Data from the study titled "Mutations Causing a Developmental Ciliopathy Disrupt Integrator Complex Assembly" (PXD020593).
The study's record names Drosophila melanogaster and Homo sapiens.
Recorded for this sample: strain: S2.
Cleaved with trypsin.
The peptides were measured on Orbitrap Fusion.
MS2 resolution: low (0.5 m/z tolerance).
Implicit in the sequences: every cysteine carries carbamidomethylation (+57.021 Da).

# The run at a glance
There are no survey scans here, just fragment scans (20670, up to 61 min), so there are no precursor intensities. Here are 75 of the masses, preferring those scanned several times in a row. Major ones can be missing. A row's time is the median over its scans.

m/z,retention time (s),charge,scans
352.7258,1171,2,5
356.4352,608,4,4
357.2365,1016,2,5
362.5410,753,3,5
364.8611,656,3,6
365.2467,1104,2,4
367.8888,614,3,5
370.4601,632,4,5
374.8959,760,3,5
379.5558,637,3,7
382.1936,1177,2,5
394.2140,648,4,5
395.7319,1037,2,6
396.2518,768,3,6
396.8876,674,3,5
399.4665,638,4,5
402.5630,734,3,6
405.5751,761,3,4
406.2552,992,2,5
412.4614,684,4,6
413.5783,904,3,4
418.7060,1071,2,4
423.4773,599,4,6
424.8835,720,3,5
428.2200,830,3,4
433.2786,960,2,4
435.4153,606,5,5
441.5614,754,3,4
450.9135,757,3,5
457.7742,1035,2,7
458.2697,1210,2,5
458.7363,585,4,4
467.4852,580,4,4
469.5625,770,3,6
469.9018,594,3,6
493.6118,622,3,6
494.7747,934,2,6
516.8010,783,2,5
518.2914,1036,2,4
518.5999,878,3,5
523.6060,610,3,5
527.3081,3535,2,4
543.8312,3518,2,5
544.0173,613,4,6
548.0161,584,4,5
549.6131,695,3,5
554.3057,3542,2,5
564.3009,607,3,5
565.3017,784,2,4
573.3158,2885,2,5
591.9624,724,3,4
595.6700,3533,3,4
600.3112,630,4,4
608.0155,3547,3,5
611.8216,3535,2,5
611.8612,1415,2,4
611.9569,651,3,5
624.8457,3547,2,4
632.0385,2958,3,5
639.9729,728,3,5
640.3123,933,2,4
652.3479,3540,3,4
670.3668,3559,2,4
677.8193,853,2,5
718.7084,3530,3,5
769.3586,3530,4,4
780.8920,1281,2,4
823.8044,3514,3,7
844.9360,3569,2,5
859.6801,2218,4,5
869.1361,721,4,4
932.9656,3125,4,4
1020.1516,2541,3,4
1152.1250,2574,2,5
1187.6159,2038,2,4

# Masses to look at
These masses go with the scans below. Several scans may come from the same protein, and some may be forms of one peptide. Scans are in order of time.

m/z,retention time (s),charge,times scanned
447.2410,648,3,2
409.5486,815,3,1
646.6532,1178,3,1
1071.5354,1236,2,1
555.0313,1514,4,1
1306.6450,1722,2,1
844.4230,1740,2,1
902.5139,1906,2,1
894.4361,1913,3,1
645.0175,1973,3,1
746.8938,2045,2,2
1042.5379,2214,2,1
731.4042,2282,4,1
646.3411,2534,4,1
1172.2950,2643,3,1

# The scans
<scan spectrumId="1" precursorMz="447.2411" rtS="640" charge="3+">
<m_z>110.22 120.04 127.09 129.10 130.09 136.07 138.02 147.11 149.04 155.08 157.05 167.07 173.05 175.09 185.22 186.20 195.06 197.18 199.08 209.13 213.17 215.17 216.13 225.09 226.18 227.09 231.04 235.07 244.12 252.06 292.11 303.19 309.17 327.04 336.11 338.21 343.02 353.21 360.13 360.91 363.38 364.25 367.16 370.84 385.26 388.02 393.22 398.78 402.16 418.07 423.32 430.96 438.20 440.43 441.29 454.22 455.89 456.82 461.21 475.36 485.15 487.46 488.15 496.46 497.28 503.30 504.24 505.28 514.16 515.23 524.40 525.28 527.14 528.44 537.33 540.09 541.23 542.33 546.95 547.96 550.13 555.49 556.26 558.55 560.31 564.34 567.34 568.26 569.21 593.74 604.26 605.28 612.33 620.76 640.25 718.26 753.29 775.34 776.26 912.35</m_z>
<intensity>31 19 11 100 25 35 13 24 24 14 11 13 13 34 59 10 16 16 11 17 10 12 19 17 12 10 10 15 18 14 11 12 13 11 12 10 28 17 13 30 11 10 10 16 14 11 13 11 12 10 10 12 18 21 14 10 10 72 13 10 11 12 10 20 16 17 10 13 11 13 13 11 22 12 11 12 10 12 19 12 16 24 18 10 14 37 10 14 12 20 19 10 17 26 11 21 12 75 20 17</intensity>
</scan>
Best match: VLTNHGNTTNLR, very high, 99%
From: LD24482p (Dref, Q86NK7)
Interpreted peaks: {"y1": 175.09, "y3": 402.16, "y4": 503.30, "y5": 604.26, "y6": 718.26, "y7": 775.34, "y8": 912.35, "y8(2+)": 456.82, "y10(2+)": 564.34, "y11(2+)": 620.76, "b2": 213.17, "a2": 185.22, "immonium H": 110.22, "y7 iso1": 776.26}

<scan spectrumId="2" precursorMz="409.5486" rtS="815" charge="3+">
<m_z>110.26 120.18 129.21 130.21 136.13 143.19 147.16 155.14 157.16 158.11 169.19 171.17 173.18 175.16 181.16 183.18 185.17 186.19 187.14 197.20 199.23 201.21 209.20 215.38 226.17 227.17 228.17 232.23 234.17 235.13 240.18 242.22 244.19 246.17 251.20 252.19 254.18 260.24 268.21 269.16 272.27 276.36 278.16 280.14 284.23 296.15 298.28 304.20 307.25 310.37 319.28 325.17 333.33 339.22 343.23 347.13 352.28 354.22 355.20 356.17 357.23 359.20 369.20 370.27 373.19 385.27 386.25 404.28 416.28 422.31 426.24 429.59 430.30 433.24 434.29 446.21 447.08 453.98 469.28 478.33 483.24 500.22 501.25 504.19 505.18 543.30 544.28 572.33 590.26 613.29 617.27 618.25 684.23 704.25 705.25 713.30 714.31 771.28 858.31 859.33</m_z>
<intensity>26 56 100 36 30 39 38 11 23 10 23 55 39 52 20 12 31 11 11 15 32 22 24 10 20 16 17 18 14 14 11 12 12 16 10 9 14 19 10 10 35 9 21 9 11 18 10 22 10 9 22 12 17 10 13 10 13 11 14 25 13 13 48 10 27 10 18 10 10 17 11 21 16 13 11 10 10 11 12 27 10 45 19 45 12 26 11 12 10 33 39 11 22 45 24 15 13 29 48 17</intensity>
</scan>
Best match: VATPSSALMHGR, very high, 99%
From: LD24482p (Dref, Q86NK7)
Interpreted peaks: {"y1": 175.16, "y2": 232.23, "y4": 500.22, "y5": 613.29, "y6": 684.23, "y7": 771.28, "y7(2+)": 386.25, "y9(2+)": 478.33, "b2": 171.17, "b6": 543.30, "b3-H2O": 254.18, "a2": 143.19, "a3": 244.19, "y3(2+) or b4(2+)": 185.17, "b6(2+) or b3": 272.27, "y3 or b4": 369.20, "y8 or b9": 858.31, "immonium H": 110.26, "y4 iso1": 501.25, "b6 iso1": 544.28}

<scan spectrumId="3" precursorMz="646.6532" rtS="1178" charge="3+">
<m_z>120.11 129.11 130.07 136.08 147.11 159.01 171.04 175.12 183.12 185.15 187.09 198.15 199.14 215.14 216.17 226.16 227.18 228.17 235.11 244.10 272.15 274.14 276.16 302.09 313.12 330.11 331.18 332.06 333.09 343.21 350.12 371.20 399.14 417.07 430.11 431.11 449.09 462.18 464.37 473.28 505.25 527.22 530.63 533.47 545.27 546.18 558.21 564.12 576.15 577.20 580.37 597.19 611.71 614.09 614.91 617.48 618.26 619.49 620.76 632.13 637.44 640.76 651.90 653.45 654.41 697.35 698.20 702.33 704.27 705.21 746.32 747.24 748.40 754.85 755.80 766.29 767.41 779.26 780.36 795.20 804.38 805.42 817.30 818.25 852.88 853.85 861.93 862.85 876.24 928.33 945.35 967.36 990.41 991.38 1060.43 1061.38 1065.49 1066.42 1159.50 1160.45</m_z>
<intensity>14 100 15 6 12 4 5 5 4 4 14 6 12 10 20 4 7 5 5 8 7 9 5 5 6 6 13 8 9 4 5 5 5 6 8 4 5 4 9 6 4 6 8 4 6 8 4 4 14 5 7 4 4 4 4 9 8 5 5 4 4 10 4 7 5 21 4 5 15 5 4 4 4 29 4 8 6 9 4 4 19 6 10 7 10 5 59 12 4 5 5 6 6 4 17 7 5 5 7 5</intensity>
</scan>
Best match: SKDVDSFVDQLKNEGEK, very high, 99%
From: Coatomer subunit delta (deltaCOP, Q9W555)
Interpreted peaks: {"y1": 147.11, "y2": 276.16, "y3": 333.09, "y4": 462.18, "y5": 576.15, "y6": 704.27, "y7": 817.30, "y8": 945.35, "y8(2+)": 473.28, "y9": 1060.43, "y10": 1159.50, "y10(2+)": 580.37, "y12(2+)": 697.35, "y13(2+)": 754.85, "y14(2+)": 804.38, "y15(2+)": 861.93, "b3": 331.18, "b4": 430.11, "b5": 545.27, "b6": 632.13, "b7": 779.26, "y1-H2O": 129.11, "y5-H2O": 558.21, "y8-H2O(2+)": 464.37, "y15-H2O(2+)": 852.88, "b3-H2O": 313.12, "b11(2+) or y16(3+)": 617.48, "prec-H2O(3+)": 640.76, "immonium F": 120.11, "y5 iso1": 577.20, "y6 iso1": 705.21, "b7 iso1": 780.36, "y9 iso1": 1061.38, "y10 iso1": 1160.45}

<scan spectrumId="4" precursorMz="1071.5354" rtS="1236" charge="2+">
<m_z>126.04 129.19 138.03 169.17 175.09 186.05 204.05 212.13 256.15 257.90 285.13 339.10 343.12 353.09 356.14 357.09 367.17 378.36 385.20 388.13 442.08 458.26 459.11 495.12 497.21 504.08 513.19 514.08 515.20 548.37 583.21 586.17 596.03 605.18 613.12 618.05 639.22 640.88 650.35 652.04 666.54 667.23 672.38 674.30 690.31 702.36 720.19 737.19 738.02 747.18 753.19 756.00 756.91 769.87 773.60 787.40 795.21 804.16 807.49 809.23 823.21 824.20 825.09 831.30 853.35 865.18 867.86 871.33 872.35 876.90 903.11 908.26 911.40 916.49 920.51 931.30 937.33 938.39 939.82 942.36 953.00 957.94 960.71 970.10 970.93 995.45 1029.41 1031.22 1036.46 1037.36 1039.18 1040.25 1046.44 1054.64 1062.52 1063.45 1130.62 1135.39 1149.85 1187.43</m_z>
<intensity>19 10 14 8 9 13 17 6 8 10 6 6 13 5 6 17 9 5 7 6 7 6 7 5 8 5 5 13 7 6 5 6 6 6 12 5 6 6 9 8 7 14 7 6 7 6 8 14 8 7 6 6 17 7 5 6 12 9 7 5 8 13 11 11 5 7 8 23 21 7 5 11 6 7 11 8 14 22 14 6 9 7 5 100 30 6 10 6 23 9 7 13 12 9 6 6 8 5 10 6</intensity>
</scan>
Best match: not identified

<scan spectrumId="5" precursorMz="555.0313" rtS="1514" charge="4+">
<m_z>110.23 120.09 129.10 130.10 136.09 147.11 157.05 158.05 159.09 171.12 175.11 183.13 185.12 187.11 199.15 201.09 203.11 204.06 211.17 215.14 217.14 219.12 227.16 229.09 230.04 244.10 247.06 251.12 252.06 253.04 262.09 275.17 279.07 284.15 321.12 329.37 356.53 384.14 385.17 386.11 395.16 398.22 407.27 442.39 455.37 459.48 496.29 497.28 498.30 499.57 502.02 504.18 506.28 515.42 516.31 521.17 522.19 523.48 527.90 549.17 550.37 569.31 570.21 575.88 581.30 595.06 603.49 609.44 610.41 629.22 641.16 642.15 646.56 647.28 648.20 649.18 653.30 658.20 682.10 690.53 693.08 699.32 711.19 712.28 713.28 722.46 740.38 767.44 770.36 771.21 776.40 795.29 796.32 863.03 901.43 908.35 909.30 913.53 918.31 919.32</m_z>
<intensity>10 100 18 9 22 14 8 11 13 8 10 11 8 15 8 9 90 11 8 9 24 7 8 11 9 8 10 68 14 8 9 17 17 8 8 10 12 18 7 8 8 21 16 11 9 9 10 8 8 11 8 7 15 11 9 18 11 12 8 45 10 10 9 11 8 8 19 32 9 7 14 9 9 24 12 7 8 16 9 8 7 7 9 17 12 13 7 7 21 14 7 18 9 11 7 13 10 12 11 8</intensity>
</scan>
Best match: FMLTGSHIDAILFLHHHNN, very high, 99%
From: LD24482p (Dref, Q86NK7)
Interpreted peaks: {"y2": 247.06, "y3": 384.14, "y4": 521.17, "y5": 658.20, "y6(2+)": 386.11, "y7": 918.31, "y12(2+)": 722.46, "y15(2+)": 863.03, "y16(2+)": 913.53, "y16(3+)": 609.44, "b2": 279.07, "b9(2+)": 502.02, "y4-NH3": 504.18, "y7-NH3": 901.43, "a2": 251.12, "immonium H": 110.23, "immonium F": 120.09}

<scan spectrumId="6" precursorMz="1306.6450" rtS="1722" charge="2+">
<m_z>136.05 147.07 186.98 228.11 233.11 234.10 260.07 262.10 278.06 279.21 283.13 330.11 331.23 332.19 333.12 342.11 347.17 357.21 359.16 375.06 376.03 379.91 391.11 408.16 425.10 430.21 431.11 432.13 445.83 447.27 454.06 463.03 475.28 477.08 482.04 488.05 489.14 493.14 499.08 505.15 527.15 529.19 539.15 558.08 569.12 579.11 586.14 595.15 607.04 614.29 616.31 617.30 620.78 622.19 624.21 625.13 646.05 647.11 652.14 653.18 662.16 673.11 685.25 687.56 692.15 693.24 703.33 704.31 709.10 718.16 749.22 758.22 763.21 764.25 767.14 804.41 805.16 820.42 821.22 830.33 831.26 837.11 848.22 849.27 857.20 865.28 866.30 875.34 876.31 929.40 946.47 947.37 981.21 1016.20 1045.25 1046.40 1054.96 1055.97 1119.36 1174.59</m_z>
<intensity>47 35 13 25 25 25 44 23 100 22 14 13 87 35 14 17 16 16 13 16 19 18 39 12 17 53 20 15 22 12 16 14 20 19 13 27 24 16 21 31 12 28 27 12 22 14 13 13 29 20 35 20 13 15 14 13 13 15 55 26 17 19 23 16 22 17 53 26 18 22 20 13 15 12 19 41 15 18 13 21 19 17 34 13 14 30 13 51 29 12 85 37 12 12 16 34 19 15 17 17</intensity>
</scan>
Best match: YNINFGGVGEGESNEVAATSSVVAIK, very high, 99%
From: LD24482p (Dref, Q86NK7)
Interpreted peaks: {"y1": 147.07, "y2": 260.07, "y3": 331.23, "y4": 430.21, "y5": 529.19, "y6": 616.31, "y7": 703.33, "y8": 804.41, "y9": 875.34, "y10": 946.47, "y12": 1174.59, "b2": 278.06, "b3": 391.11, "b4": 505.15, "b5": 652.14, "b6": 709.10, "b8": 865.28, "y10-NH3": 929.40, "b4-NH3": 488.05, "b6-NH3": 692.15, "b7-NH3": 749.22, "b8-NH3": 848.22, "a5": 624.21, "y4 iso1": 431.11, "b5 iso1": 653.18, "y7 iso1": 704.31, "b8-NH3 iso1": 849.27, "b8 iso1": 866.30, "y9 iso1": 876.31, "y10 iso1": 947.37}

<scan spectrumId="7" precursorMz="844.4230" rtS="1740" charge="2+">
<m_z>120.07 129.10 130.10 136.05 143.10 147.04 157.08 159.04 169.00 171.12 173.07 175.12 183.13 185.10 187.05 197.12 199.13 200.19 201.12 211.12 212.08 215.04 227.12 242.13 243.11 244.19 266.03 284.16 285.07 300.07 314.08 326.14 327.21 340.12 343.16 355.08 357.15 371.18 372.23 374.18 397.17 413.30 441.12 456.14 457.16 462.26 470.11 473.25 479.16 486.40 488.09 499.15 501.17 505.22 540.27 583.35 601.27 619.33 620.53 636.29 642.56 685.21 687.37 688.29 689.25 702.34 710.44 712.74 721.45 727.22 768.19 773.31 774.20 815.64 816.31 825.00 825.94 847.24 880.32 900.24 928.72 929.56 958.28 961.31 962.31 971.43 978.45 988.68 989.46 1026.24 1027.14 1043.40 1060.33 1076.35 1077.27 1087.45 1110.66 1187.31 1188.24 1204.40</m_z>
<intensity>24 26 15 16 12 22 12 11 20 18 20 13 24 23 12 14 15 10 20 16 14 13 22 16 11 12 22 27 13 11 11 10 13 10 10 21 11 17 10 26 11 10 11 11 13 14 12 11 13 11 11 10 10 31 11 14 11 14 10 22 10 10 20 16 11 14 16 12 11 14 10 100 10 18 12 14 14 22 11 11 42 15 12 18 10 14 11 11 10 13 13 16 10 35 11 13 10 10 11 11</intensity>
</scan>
Best match: LGIAEQDDPLMMNLK, very high, 99%
From: LD24482p (Dref, Q86NK7)
Interpreted peaks: {"y1": 147.04, "y3": 374.18, "y4": 505.22, "y5": 636.29, "y9": 1076.35, "b2": 171.12, "b3": 284.16, "b4": 355.08, "b7": 727.22, "y2-H2O": 242.13, "y3-NH3": 357.15, "b3-H2O": 266.03, "a2": 143.10, "a4": 327.21, "y9 iso1": 1077.27}

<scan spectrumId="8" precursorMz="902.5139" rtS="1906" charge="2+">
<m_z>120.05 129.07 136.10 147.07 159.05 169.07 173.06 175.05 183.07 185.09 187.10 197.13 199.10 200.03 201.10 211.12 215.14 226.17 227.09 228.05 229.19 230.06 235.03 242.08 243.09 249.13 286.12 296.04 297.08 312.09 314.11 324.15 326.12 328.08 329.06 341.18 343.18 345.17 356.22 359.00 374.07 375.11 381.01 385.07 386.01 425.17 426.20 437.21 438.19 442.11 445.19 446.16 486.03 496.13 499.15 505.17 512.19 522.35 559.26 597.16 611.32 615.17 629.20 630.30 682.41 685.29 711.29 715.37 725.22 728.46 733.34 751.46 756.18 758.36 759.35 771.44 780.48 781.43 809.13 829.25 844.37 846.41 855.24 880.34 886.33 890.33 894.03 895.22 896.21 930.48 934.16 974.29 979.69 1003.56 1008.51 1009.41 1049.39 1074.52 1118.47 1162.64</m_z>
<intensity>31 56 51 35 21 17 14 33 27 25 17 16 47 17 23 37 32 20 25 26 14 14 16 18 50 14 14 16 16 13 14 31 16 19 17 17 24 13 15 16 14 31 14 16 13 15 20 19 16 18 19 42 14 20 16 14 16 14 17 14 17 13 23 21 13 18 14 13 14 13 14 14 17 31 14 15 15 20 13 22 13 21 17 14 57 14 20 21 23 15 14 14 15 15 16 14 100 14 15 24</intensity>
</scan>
Best match: none found

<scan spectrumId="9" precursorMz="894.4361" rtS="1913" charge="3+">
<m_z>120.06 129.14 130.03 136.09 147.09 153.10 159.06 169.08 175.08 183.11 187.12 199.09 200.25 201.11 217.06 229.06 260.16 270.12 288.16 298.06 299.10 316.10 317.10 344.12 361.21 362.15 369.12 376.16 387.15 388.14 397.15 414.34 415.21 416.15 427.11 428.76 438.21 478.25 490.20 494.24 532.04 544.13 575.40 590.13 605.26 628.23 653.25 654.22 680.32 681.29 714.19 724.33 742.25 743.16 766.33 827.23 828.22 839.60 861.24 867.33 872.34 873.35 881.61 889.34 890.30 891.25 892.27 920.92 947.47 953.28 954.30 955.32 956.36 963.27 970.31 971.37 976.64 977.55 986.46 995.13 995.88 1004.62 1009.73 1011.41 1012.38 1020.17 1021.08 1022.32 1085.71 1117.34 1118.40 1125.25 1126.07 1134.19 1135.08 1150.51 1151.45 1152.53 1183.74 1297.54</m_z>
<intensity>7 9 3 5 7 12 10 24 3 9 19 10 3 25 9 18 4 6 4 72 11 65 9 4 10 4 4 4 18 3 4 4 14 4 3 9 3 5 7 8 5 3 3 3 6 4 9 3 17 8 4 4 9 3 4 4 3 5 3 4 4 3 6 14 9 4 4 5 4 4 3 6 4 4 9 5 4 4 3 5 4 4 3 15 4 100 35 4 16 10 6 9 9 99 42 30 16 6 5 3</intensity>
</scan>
Best match: VSEVPMPTYNEHFPWTLYETLK, very high, 99%
From: LD24482p (Dref, Q86NK7)
Interpreted peaks: {"y1": 147.09, "y2": 260.16, "y3": 361.21, "y4": 490.20, "y5": 653.25, "y9": 1150.51, "y14(2+)": 920.92, "y16(2+)": 1020.17, "y16(3+)": 680.32, "y17(2+)": 1085.71, "y18(2+)": 1134.19, "y19(2+)": 1183.74, "b2": 187.12, "b3": 316.10, "b4": 415.21, "y1-H2O": 129.14, "y18-H2O(2+)": 1125.25, "b2-H2O": 169.08, "b3-H2O": 298.06, "b4-H2O": 397.15, "b5-H2O": 494.24, "b9-H2O": 986.46, "a3": 288.16, "a4": 387.15, "y16-NH3(2+) or y16-H2O(2+)": 1011.41, "immonium F": 120.06, "immonium Y": 136.09, "immonium W": 159.06, "y3 iso1": 362.15, "b4 iso1": 416.15, "y5 iso1": 654.22, "y9 iso1": 1151.45}

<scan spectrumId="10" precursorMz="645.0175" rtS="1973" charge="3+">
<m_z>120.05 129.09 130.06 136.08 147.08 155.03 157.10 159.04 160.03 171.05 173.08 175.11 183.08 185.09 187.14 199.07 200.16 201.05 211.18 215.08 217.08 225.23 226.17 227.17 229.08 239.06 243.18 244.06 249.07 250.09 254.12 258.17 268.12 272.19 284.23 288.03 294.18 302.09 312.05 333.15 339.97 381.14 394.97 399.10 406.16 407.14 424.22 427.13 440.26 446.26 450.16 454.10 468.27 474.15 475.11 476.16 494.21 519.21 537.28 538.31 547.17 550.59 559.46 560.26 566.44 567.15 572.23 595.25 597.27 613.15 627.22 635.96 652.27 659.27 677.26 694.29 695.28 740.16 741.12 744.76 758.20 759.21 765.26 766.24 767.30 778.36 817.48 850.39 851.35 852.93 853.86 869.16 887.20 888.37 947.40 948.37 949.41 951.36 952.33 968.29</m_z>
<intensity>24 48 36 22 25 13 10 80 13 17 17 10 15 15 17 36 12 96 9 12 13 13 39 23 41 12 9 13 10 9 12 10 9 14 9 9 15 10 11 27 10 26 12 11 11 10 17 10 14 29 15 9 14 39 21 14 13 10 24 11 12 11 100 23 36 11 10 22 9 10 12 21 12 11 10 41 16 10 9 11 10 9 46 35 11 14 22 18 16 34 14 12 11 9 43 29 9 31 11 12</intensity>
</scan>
Best match: DLASLYHSVPGVVTLSFK, very high, 99%
From: LD24482p (Dref, Q86NK7)
Interpreted peaks: {"y1": 147.08, "y2": 294.18, "y3": 381.14, "y4": 494.21, "y5": 595.25, "y6": 694.29, "y8": 850.39, "y9": 947.40, "y9(2+)": 474.15, "y12(2+)": 635.96, "y15(2+)": 817.48, "y16(2+)": 852.93, "b2": 229.08, "y1-H2O": 129.09, "a2": 201.05, "immonium F": 120.05, "immonium Y": 136.08, "y6 iso1": 695.28, "y9 iso1": 948.37}

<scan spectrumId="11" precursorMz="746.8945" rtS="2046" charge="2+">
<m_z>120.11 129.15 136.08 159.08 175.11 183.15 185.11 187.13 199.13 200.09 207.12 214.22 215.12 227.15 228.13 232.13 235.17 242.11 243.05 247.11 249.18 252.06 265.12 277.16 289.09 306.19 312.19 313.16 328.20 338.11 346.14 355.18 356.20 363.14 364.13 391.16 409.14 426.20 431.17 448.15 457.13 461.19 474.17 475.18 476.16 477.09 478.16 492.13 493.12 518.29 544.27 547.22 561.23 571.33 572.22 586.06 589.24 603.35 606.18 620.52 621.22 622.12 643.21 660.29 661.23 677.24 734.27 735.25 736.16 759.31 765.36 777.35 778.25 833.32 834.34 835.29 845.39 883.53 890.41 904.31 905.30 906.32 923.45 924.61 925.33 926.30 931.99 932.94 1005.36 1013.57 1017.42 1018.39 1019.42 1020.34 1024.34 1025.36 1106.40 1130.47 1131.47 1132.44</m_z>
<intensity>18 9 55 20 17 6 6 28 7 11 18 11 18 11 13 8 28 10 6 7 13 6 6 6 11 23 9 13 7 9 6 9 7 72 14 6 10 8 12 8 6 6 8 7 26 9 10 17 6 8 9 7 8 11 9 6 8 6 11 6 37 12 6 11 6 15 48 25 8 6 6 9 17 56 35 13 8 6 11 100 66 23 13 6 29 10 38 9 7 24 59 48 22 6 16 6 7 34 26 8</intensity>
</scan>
Best match: YAQLLAVIEEMGR, very high, 99%
From: CDK2-associated protein 1, isoform B (CDK2AP1, M9PEA2)
Interpreted peaks: {"y1": 175.11, "y2": 232.13, "y3": 363.14, "y4": 492.13, "y5": 621.22, "y6": 734.27, "y7": 833.32, "y8": 904.31, "y9": 1017.42, "y10": 1130.47, "b2": 235.17, "b4": 476.16, "b5": 589.24, "b6": 660.29, "b7": 759.31, "y4-H2O": 474.17, "b5-H2O": 571.33, "b6-NH3": 643.21, "a2": 207.12, "a4": 448.15, "a5": 561.23, "y3 iso1": 364.13, "b4 iso1": 477.09, "y4 iso1": 493.12, "y5 iso1": 622.12, "b6 iso1": 661.23, "y6 iso1": 735.25, "y7 iso1": 834.34, "y8 iso1": 905.30, "y9 iso1": 1018.39, "y10 iso1": 1131.47}

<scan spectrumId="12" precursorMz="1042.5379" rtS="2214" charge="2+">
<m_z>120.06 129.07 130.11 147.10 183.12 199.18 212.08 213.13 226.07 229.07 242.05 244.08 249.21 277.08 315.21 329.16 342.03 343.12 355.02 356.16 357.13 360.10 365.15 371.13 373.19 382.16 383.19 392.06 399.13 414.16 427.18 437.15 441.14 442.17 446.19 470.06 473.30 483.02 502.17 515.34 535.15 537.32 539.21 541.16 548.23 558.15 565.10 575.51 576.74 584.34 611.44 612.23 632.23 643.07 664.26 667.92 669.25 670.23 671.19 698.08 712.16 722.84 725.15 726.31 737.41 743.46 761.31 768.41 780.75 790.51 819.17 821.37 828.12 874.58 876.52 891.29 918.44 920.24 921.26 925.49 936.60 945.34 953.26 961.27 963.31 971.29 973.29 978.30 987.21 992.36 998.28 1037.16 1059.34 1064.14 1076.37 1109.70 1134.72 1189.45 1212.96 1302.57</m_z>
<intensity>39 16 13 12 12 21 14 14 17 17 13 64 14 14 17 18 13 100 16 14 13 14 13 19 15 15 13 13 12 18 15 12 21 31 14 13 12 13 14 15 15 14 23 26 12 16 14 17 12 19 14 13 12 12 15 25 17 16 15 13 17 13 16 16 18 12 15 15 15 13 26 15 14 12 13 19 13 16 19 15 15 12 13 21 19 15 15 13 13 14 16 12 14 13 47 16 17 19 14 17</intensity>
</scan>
Best match: NEVVVQLDESPIEWWLK, very high, 99%
From: LD24482p (Dref, Q86NK7)
Interpreted peaks: {"y1": 147.10, "y3": 446.19, "y4": 632.23, "y5": 761.31, "y6": 874.58, "y7": 971.29, "y10": 1302.57, "b2": 244.08, "b3": 343.12, "b4": 442.17, "b5": 541.16, "b6": 669.25, "y1-H2O": 129.07, "y2-H2O": 242.05, "b2-H2O": 226.07, "a3": 315.21, "a4": 414.16}

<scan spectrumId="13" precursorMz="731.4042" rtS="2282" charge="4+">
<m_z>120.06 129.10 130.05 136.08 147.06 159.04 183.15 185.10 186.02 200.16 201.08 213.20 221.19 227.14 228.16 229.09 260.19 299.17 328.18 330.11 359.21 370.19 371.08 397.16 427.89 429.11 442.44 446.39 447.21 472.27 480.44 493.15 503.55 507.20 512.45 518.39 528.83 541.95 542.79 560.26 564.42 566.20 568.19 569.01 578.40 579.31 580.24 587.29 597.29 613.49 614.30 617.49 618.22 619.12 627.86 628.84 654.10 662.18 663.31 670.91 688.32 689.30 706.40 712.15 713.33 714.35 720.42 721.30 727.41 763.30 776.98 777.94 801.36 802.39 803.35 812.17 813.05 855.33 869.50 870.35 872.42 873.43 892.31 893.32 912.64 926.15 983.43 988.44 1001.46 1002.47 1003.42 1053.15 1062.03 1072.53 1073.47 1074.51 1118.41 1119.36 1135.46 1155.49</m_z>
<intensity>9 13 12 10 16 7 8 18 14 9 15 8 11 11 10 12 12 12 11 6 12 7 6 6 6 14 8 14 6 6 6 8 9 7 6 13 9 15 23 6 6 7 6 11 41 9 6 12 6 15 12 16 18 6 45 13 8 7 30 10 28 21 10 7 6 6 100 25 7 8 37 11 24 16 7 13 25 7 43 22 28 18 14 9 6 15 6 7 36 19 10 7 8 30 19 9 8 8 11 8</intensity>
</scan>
Best match: VIKHEEGGYAAVANIANLAEALTDIVIK, very high, 99%
From: LD24482p (Dref, Q86NK7)
Interpreted peaks: {"y1": 147.06, "y2": 260.19, "y3": 359.21, "y4": 472.27, "y5": 587.29, "y6": 688.32, "y7": 801.36, "y8": 872.42, "y9": 1001.46, "y10": 1072.53, "b2": 213.20, "b7(2+)": 397.16, "b9(2+)": 507.20, "b10(2+)": 542.79, "b11": 1155.49, "b11(2+)": 578.40, "b12(2+)": 627.86, "b13(2+)": 663.31, "b14(2+)": 720.42, "b15(2+)": 776.98, "b17(2+)": 869.50, "y9-H2O": 983.43, "a2": 185.10, "b18(2+) or b27(3+)": 926.15, "immonium Y": 136.08, "y8 iso1": 873.43, "y9 iso1": 1002.47, "y10 iso1": 1073.47}

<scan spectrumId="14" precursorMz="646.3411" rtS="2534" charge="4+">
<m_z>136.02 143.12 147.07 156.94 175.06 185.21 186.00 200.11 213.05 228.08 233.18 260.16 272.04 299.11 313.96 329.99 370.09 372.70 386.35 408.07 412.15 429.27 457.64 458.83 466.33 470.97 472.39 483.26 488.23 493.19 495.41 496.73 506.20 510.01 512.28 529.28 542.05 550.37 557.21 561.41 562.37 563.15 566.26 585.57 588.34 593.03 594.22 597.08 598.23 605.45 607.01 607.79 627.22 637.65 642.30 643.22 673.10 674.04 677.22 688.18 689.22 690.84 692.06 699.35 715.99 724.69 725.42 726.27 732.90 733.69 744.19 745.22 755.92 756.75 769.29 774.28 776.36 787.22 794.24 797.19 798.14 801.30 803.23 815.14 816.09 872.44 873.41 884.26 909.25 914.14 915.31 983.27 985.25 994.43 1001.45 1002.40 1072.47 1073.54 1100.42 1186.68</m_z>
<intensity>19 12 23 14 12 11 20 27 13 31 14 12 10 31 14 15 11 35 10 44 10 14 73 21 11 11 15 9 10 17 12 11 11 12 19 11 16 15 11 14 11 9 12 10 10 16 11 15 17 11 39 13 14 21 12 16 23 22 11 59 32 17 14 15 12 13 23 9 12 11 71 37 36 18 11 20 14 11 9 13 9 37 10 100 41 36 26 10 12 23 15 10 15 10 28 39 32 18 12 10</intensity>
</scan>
Compared with scan 13, the neutral mass is about 340.25 Da lighter. Recurring here: scan 13's y1, y2, y6, y7, y8, y9 and y10. Shifted by that mass, divided by the ion's charge: scan 13's b10(2+) to 372.70 (b7(2+) here), b11 to 815.14 (b8 here), b11(2+) to 408.07 (b8(2+) here), b12(2+) to 457.64 (b9(2+) here), b13(2+) to 493.19 (b10(2+) here).
Best match: HEEGGYAAVANIANLAEALTDIVIK, very high, 99%
From: LD24482p (Dref, Q86NK7)
Interpreted peaks: {"y1": 147.07, "y2": 260.16, "y6": 688.18, "y7": 801.30, "y8": 872.44, "y9": 1001.45, "y10": 1072.47, "b5": 510.01, "b6": 673.10, "b7": 744.19, "b7(2+)": 372.70, "b8": 815.14, "b8(2+)": 408.07, "b9(2+)": 457.64, "b10": 985.25, "b10(2+)": 493.19, "b12(2+)": 607.01, "b13(2+)": 642.30, "b14(2+)": 699.35, "b15(2+)": 755.92, "b8-H2O": 797.19, "a8": 787.22, "immonium Y": 136.02, "y6 iso1": 689.22, "b7 iso1": 745.22, "b8 iso1": 816.09, "y8 iso1": 873.41, "y10 iso1": 1073.54}

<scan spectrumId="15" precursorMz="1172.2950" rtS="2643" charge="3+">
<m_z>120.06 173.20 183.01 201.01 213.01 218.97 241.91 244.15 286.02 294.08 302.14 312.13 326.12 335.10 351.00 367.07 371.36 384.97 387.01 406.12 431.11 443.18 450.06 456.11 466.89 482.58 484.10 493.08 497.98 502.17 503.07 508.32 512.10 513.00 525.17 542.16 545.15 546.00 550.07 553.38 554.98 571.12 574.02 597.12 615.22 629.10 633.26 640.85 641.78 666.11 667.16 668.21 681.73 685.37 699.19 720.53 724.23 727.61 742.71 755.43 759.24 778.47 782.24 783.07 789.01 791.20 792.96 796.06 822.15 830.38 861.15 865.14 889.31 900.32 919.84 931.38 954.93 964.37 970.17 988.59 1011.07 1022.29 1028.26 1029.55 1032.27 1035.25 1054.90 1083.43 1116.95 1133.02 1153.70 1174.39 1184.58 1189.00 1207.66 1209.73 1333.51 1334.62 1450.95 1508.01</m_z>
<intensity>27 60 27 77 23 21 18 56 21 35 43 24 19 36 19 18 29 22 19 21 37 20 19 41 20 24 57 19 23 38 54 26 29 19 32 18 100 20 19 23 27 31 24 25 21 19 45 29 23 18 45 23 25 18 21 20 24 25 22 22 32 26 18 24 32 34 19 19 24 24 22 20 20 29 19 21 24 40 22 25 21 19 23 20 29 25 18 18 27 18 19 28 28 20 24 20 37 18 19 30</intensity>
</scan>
Best match: TVTEALSALVIALDTLRGEDIPLCSMLSPITSK, high, 90%
From: LD24482p (Dref, Q86NK7)
Interpreted peaks: {"y3": 335.10, "y5": 545.15, "y12": 1333.51, "y20(2+)": 1116.95, "y27(2+)": 1450.95, "b2": 201.01, "b3": 302.14, "b4": 431.11, "b5": 502.17, "b6": 615.22, "b20(2+)": 1035.25, "b2-H2O": 183.01, "b5-H2O": 484.10, "y5 iso1": 546.00, "y12 iso1": 1334.62}

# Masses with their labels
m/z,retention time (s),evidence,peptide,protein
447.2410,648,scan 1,VLTNHGNTTNLR,Dref
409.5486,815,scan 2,VATPSSALMHGR,Dref
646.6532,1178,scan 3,SKDVDSFVDQLKNEGEK,deltaCOP
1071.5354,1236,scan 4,not assigned,-
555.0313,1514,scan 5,FMLTGSHIDAILFLHHHNN,Dref
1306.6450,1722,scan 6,YNINFGGVGEGESNEVAATSSVVAIK,Dref
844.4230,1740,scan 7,LGIAEQDDPLMMNLK,Dref
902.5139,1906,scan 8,not assigned,-
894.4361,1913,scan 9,VSEVPMPTYNEHFPWTLYETLK,Dref
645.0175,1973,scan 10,DLASLYHSVPGVVTLSFK,Dref
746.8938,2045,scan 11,YAQLLAVIEEMGR,CDK2AP1
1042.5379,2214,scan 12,NEVVVQLDESPIEWWLK,Dref
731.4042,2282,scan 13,VIKHEEGGYAAVANIANLAEALTDIVIK,Dref
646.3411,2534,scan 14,HEEGGYAAVANIANLAEALTDIVIK,Dref
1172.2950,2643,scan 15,TVTEALSALVIALDTLRGEDIPLCSMLSPITSK,Dref

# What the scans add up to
- Scans 1, 2, 5, 6, 7, 9, 10, 12, 13, 14 and 15: 11 peptides of LD24482p (Dref, Q86NK7). These scans cover residues 65-76, 196-235, 422-443, 464-496, 502-516, 563-588, 634-650, 660-677 and 691-709 of its 709 residues.